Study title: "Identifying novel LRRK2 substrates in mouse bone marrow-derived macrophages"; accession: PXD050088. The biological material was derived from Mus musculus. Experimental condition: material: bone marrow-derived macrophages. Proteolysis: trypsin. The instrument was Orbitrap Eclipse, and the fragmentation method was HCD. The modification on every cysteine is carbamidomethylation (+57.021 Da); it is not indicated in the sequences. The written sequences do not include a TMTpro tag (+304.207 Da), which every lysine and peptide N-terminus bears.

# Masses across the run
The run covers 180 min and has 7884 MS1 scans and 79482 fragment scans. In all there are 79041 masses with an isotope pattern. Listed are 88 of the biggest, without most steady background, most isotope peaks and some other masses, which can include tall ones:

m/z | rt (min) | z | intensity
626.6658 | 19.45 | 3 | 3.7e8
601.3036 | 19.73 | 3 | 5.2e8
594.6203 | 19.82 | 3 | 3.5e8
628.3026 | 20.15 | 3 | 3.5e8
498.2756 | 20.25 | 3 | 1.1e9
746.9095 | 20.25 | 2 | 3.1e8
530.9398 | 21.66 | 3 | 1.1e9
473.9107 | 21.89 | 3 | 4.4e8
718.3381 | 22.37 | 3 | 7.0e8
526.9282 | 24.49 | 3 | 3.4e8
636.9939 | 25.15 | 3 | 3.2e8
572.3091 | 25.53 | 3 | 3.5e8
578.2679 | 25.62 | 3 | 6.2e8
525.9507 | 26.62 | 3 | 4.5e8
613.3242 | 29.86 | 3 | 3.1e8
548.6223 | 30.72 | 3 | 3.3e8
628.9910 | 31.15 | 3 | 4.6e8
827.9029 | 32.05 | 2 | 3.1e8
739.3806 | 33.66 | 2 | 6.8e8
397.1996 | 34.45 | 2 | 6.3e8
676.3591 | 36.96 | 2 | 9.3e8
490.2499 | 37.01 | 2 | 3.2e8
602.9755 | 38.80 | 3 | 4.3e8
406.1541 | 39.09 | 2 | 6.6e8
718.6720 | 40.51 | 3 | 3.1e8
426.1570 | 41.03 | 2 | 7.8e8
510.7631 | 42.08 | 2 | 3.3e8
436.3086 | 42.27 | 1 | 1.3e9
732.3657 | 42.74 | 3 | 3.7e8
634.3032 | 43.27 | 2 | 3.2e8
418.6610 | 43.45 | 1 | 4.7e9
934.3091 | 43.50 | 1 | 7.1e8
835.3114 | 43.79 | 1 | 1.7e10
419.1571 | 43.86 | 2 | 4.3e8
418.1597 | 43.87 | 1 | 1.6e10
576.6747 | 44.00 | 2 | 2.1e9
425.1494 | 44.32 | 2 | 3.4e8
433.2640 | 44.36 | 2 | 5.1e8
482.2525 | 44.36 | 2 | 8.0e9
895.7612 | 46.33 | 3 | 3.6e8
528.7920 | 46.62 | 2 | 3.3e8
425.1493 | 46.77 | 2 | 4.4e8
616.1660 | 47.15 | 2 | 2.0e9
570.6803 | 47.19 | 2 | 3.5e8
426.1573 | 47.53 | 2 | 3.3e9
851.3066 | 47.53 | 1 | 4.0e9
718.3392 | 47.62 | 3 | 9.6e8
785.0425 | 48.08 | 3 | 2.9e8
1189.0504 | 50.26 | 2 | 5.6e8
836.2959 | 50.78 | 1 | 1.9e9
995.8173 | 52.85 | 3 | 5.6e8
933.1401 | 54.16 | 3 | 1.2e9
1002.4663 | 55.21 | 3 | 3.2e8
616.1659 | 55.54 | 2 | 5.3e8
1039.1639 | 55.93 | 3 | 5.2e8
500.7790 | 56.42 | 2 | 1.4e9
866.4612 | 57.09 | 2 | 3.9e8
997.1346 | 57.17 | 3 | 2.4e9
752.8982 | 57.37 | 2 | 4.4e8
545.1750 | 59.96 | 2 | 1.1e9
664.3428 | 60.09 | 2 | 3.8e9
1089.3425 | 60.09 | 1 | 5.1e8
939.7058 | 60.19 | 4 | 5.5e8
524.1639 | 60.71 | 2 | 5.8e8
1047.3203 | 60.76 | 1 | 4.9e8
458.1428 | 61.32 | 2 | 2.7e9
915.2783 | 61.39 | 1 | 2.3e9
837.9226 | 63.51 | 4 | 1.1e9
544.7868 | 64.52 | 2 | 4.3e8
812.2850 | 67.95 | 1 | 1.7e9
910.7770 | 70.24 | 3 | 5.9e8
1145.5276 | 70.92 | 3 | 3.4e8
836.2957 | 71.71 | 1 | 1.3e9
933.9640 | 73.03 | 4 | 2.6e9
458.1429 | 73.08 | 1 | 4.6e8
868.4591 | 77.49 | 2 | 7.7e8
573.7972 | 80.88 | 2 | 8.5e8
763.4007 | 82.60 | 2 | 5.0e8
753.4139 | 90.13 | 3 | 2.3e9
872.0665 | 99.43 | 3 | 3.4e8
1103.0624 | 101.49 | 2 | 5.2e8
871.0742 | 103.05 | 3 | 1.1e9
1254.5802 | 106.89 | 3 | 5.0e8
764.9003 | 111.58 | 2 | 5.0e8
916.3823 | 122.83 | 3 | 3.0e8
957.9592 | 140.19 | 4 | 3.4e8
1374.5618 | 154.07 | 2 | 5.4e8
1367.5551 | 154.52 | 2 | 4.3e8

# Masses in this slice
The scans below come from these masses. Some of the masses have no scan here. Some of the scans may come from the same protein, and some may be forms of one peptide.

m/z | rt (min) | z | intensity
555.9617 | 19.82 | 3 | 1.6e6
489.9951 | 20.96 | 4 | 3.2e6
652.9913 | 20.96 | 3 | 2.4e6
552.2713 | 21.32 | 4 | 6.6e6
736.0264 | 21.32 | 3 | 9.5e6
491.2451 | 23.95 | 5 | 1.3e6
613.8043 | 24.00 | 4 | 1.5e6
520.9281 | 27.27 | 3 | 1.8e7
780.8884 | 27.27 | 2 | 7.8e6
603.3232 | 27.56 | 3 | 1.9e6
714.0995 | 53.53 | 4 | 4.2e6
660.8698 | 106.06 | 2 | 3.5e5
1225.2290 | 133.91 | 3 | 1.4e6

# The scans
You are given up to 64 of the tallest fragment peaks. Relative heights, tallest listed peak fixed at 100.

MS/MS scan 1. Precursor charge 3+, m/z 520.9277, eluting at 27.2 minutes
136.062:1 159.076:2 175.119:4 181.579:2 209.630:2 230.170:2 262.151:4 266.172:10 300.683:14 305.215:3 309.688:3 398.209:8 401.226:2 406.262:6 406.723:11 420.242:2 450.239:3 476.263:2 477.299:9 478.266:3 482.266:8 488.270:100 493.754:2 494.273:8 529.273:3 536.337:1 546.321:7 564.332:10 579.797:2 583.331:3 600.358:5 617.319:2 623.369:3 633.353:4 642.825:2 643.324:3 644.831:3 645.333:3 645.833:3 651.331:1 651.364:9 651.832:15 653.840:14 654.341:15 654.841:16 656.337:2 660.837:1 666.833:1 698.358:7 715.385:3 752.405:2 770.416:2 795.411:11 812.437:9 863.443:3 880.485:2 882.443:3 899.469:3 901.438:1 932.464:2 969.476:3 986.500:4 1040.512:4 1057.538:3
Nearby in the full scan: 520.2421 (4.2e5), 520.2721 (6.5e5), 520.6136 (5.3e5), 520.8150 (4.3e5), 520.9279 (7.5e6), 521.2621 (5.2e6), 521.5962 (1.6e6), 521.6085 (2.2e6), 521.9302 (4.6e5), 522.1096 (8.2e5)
Explained peaks:
int AS	159.076
y1	175.119
y3(2+)	209.630
y2	262.151
y4(2+)	266.172
y5-H3PO4(2+)	300.683
whole tag	305.215
y3-NH3	401.226
b1	406.262
y7-H3PO4(2+)	406.723
y8-H3PO4(2+)	450.239
b2	477.299
precursor-H3PO4(3+)	488.270
y9-H3PO4(2+)	493.754
y10-H3PO4(2+)	529.273
a3	536.337
b3-H2O	546.321
b3	564.332
y5-H3PO4	600.358
a4	623.369
b4-H2O	633.353
b4	651.364
y6-H3PO4	715.385
y7-H3PO4	812.437
b6	863.443
y8-H3PO4	899.469
b7-H3PO4	932.464
y9-H3PO4	986.500
y10-H3PO4	1057.538
Match: TASSPDS(ph)LRSR [secure]
Source protein: Plexin-A1 (Plxna1, P70206)

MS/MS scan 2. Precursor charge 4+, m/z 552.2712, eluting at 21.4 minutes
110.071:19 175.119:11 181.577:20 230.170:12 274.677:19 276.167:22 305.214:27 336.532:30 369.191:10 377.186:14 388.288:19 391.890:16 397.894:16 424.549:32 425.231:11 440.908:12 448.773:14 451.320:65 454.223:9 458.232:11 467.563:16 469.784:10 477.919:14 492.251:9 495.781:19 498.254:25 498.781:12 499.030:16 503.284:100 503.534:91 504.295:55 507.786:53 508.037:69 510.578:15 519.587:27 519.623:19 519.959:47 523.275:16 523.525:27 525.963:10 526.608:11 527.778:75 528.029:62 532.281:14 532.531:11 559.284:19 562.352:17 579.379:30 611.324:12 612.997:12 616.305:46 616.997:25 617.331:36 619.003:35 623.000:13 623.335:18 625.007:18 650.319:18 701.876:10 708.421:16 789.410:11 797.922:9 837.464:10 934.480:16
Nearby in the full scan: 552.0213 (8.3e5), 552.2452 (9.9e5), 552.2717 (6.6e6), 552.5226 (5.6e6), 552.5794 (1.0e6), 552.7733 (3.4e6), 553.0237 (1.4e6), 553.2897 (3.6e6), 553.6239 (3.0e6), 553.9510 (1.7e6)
Explained peaks:
imm. H	110.071
b2(2+)	274.677
whole tag	305.214
b6(3+)	369.191
y1	451.320
b5(2+)	469.784
b6-H3PO4(2+)	504.295
precursor-H3PO4(4+)	527.778
precursor-H3PO4(4+) isotope	528.029
y2-NH3	562.352
y2	579.379
y3	708.421
y4	837.464
Match: SRPHRS(ph)PS(ph)EEQK [secure]
Source protein: Corepressor interacting with RBPJ 1 (Cir1, Q9DA19)

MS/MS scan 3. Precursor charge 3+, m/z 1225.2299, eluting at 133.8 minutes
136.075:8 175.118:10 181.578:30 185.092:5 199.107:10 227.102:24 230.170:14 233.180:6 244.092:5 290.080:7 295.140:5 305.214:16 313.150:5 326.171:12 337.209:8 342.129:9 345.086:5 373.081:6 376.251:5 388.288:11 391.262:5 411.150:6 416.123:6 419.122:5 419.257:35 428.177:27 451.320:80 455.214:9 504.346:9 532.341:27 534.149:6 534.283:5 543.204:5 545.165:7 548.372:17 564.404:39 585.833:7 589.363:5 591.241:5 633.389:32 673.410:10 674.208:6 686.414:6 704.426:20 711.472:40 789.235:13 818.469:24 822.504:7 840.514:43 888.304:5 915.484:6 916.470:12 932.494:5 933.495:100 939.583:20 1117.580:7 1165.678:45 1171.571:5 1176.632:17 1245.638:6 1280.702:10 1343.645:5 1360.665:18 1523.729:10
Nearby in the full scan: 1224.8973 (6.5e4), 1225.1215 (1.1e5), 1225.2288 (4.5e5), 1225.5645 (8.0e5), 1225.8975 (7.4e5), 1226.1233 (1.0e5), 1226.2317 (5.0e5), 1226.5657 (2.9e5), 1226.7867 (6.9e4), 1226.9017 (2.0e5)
Explained peaks:
imm. Y	136.075
int PS	185.092
int PE-CO	199.107
int PE	227.102
int QD	244.092
int CE	290.080
int PSQ-H2O	295.140
whole tag	305.214
int PSQ	313.150
int PEV	326.171
int EDP	342.129
a1	391.262
int CEE	419.122
b1	419.257
int DPSQ	428.177
y1	451.320
int PEVE	455.214
a2	504.346
b2	532.341
int DCEE	534.149
y2	564.404
int PSQDY	591.241
b3	633.389
b4-H2O	686.414
b4	704.426
y3	711.472
b5	818.469
y4-H2O	822.504
y4	840.514
b6-H2O	915.484
b6-NH3	916.470
b6	933.495
y5	939.583
b8	1117.580
y7	1165.678
b9	1245.638
y8	1280.702
b10-NH3	1343.645
b10	1360.665
b11	1523.729
Match: NLTANDPSQDYVAS(ph)DCEEDPEVEFLK [probable]
Source protein: Corepressor interacting with RBPJ 1 (Cir1, Q9DA19)

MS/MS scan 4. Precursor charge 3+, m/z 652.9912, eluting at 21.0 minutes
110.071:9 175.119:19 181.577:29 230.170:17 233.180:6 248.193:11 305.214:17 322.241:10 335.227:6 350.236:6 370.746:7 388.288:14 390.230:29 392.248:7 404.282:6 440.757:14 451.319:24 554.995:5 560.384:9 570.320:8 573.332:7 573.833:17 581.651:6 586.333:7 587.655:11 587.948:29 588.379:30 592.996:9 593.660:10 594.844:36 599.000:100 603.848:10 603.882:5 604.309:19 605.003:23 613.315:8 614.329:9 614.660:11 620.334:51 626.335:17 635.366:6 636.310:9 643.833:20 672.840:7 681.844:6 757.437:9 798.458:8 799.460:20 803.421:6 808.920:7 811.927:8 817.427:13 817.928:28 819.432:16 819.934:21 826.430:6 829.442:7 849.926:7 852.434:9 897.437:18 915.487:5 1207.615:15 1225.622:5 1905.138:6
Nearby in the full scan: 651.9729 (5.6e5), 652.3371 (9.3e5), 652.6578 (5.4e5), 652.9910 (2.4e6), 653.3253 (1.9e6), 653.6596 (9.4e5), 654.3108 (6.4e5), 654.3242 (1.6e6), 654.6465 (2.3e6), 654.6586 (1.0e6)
Explained peaks:
imm. H	110.071
whole tag	305.214
b1	404.282
b5-H3PO4(2+)	440.757
y1	451.319
b2	560.384
y2	588.379
precursor-H3PO4(3+)	620.334
b8-H3PO4(2+)	636.310
y5-CH4SO	915.487
Match: VRHNS(ph)M(ox)EDHK [secure]
Source protein: Intraflagellar transport protein 140 homolog (Ift140, E9PY46)

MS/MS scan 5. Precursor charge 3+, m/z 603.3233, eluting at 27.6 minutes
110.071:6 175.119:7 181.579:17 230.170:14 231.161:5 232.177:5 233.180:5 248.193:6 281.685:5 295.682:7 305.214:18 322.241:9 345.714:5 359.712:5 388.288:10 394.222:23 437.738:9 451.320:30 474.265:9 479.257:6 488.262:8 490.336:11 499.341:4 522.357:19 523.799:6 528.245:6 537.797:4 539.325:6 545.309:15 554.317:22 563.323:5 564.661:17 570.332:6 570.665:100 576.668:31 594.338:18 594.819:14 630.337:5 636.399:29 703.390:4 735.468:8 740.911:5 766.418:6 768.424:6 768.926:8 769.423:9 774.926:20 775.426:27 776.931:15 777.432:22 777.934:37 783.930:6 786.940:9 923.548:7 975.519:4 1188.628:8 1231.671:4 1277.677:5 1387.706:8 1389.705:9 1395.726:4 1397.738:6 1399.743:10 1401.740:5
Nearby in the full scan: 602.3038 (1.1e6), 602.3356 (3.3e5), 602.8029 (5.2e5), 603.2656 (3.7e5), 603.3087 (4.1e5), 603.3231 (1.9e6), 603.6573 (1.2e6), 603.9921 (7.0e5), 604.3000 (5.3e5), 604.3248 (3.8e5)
Explained peaks:
b1(2+)	231.161
b2(2+)	295.682
whole tag	305.214
b3(2+)	359.712
b4-H3PO4(2+)	394.222
b5-H3PO4(2+)	437.738
y1	451.320
b6-H3PO4(2+)	488.262
y2	522.357
b6-H2O(2+)	528.245
b7-H3PO4(2+)	537.797
precursor-H3PO4(3+)	570.665
b8-H3PO4(2+)	594.819
b9-H3PO4(2+)	630.337
y3	636.399
y4	735.468
y6	923.548
b6-H3PO4	975.519
b8-H3PO4	1188.628
Match: REQS(ph)STVNAK [secure]
Source protein: ATP-binding cassette sub-family F member 3 (Abcf3, Q8K268)

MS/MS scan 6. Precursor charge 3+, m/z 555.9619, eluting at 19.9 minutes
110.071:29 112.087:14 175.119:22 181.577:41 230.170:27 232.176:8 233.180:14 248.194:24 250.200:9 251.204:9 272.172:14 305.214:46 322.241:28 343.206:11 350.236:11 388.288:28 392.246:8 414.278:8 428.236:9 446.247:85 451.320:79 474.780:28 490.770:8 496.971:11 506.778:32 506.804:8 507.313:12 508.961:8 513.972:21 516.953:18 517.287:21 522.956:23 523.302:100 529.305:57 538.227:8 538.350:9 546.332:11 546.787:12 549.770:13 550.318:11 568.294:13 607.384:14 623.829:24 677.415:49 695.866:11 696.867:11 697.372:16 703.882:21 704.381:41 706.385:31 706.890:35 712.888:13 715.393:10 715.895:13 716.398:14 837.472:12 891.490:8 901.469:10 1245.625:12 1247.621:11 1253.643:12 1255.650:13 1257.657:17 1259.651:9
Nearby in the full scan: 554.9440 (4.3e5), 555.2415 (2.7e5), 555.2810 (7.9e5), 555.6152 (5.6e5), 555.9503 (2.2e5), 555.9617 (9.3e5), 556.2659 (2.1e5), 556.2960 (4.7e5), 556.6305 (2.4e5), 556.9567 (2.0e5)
Explained peaks:
imm. H	110.071
imm. R-NH3	112.087
whole tag	305.214
b3(2+)	343.206
b1	392.246
b5-H3PO4(2+)	446.247
y1	451.320
precursor-H3PO4(3+)	523.302
b2	529.305
y3	677.415
b5-H3PO4	891.490
Match: SHRHS(ph)PEK [secure]
Source protein: Corepressor interacting with RBPJ 1 (Cir1, Q9DA19)

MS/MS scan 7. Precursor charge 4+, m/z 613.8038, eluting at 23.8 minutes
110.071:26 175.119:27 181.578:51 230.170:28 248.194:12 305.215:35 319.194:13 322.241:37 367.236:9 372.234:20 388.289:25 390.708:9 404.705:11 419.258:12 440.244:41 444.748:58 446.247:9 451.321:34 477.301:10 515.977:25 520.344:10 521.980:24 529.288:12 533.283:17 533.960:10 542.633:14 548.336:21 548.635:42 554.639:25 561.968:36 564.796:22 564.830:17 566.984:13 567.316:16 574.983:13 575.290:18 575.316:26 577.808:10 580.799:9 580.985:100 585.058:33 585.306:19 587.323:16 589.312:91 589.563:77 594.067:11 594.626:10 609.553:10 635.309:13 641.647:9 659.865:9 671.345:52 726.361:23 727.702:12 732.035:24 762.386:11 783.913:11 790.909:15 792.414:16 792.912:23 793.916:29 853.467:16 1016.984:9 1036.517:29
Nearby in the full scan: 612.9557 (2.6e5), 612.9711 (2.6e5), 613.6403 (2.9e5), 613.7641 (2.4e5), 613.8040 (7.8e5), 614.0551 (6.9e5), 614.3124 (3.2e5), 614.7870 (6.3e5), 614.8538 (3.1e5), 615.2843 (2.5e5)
Explained peaks:
imm. H	110.071
whole tag	305.215
y4-H3PO4(2+)	367.236
b4(2+)	404.705
b1	419.258
y1	451.321
y2-H3PO4	520.344
precursor-H3PO4(4+)	589.312
precursor-H3PO4(4+) isotope	589.563
y12(3+)	594.626
precursor-NH3(4+)	609.553
y9-H3PO4(2+)	659.865
b3	671.345
b6	1036.517
Match: NHDHLDQREGDRGS(ph)K [secure]
Source protein: Plexin-A1 (Plxna1, P70206)

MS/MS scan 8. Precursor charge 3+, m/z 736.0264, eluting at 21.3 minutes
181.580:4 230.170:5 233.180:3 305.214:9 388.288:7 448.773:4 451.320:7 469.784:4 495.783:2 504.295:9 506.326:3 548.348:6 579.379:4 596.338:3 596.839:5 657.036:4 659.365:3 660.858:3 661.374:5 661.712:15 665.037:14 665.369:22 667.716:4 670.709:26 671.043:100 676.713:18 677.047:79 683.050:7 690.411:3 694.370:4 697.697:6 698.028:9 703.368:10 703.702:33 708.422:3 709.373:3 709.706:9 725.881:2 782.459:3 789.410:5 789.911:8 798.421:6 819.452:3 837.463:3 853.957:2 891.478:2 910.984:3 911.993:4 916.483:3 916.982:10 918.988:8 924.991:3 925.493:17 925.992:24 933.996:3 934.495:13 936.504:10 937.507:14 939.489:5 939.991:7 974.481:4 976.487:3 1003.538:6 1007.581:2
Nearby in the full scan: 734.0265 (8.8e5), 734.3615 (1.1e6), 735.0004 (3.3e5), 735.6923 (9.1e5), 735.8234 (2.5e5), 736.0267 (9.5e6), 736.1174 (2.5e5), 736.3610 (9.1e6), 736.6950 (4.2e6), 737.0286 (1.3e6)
The same neutral mass as scan 2, in a different charge state and at about the same time. Recurring here: that scan's b5(2+), y1, y2, y3 and y4.
Explained peaks:
whole tag	305.214
y1	451.320
b5(2+)	469.784
b6-H3PO4(2+)	504.295
b2	548.348
y2	579.379
y3-H2O	690.411
precursor-H3PO4(3+)	703.368
y3	708.422
b4	782.459
y4-H2O	819.452
y4	837.463
y6-H3PO4	1003.538
b6-H3PO4	1007.581
Match: SRPHRS(ph)PS(ph)EEQK [probable]
Source protein: Corepressor interacting with RBPJ 1 (Cir1, Q9DA19)

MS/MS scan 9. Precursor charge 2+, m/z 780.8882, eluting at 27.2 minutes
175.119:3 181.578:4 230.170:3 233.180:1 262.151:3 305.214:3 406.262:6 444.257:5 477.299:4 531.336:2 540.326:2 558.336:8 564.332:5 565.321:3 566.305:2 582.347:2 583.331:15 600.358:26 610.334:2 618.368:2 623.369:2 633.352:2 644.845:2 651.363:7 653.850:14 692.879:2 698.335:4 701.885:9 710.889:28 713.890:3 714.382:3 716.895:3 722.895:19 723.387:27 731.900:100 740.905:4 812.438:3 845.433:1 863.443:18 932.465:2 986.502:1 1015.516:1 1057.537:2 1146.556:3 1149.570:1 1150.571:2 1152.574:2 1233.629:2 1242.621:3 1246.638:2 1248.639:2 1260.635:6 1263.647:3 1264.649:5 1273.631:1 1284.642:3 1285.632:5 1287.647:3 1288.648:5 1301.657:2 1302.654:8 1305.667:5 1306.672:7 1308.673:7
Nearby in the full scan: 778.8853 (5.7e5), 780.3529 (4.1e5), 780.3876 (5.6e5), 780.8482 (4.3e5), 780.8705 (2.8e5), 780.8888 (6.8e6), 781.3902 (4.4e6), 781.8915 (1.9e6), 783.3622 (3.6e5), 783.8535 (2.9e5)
Same neutral mass as scan 1, at another charge and at about the same time. Shared peaks include scan 1's b1, b2, b3, b4, b6, y1 and y2.
Explained peaks:
y1	175.119
y2	262.151
whole tag	305.214
b1	406.262
b2	477.299
y4	531.336
b3	564.332
y5-H3PO4	600.358
a4	623.369
b4-H2O	633.352
b10-H3PO4(2+)	644.845
b4	651.363
y5	698.335
precursor-H3PO4(2+)	731.900
y7-H3PO4	812.438
b6-H2O	845.433
b6	863.443
b7-H3PO4	932.465
y9-H3PO4	986.502
y10-H3PO4	1057.537
Match: TASSPDS(ph)LRSR [probable]
Source protein: Plexin-A1 (Plxna1, P70206)

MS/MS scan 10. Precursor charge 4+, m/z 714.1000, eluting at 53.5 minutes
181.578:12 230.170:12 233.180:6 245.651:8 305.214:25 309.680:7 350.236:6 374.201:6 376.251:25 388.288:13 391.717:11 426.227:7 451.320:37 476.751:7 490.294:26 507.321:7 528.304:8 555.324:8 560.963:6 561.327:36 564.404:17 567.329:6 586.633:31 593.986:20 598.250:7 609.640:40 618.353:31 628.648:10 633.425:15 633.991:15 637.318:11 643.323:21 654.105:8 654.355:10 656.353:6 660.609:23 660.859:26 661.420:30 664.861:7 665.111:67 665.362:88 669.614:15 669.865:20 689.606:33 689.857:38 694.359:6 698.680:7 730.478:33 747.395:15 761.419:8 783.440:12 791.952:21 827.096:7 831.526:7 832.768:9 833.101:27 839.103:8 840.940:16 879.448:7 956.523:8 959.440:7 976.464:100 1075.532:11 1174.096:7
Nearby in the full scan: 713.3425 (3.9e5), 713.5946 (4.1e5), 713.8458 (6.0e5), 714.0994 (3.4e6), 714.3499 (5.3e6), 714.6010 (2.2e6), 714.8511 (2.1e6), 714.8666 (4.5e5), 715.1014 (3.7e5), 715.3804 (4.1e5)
Explained peaks:
whole tag	305.214
b1	376.251
y1	451.320
b2	490.294
y2	564.404
b14(3+)	586.633
b3	618.353
y3-H3PO4	633.425
precursor-H3PO4(4+)	689.606
precursor-H3PO4(4+) isotope	689.857
y4-H3PO4	730.478
b4	747.395
y5-H3PO4	831.526
y12-H3PO4(2+)	840.940
b14(2+)	879.448
b7-NH3	959.440
b7	976.464
b8	1075.532
Match: ANQEGGDVPGTRRDS(ph)TPS(ph)LK [favoured] / ANQEGGDVPGTRRDST(ph)PS(ph)LK [outside chance]
Positional isomers that this scan does not fully resolve.
Source protein: Low density lipoprotein receptor adapter protein 1 (Ldlrap1, Q8C142)

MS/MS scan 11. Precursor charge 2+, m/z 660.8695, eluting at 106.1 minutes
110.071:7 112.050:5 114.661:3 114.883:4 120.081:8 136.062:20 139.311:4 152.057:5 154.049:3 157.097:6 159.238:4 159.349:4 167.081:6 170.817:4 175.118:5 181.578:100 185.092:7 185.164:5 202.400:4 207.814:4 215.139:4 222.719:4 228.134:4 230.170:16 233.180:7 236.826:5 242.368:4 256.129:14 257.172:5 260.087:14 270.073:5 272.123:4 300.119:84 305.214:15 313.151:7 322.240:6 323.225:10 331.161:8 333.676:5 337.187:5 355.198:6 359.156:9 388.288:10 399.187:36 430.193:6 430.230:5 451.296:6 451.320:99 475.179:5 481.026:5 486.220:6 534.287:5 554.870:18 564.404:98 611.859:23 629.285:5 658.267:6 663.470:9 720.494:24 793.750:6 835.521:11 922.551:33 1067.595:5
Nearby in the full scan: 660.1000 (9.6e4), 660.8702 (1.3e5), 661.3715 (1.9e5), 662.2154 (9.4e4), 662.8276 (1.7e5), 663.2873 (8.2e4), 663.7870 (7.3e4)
Explained peaks: no assignments
Match: no peptide assigned

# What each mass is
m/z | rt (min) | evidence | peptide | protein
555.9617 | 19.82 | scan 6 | SHRHS(ph)PEK | Cir1
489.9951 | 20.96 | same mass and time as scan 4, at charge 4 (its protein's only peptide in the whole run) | VRHNS(ph)M(ox)EDHK | Ift140 (rests on one peptide)
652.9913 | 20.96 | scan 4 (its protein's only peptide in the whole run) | VRHNS(ph)M(ox)EDHK | Ift140 (rests on one peptide)
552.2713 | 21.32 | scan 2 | SRPHRS(ph)PS(ph)EEQK | Cir1
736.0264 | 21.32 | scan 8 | SRPHRS(ph)PS(ph)EEQK | Cir1
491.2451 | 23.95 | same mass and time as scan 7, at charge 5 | NHDHLDQREGDRGS(ph)K | Plxna1
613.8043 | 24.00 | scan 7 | NHDHLDQREGDRGS(ph)K | Plxna1
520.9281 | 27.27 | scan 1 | TASSPDS(ph)LRSR | Plxna1
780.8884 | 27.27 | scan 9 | TASSPDS(ph)LRSR | Plxna1
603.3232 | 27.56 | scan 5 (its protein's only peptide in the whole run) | REQS(ph)STVNAK | Abcf3 (rests on one peptide)
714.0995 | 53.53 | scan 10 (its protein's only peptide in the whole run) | ANQEGGDVPGTRRDS(ph)TPS(ph)LK (site uncertain) | Ldlrap1 (rests on one peptide)
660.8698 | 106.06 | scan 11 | unknown | -
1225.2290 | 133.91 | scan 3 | NLTANDPSQDYVAS(ph)DCEEDPEVEFLK | Cir1

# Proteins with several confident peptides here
- Scans 1, 7 and 9: 2 peptides of Plexin-A1 (Plxna1, P70206). These scans cover residues 1627-1637 and 1657-1671 of its 1894 residues.
- Scans 2, 3, 6 and 8: 3 peptides of Corepressor interacting with RBPJ 1 (Cir1, Q9DA19). These scans cover residues 189-214, 375-382 and 420-431 of its 450 residues.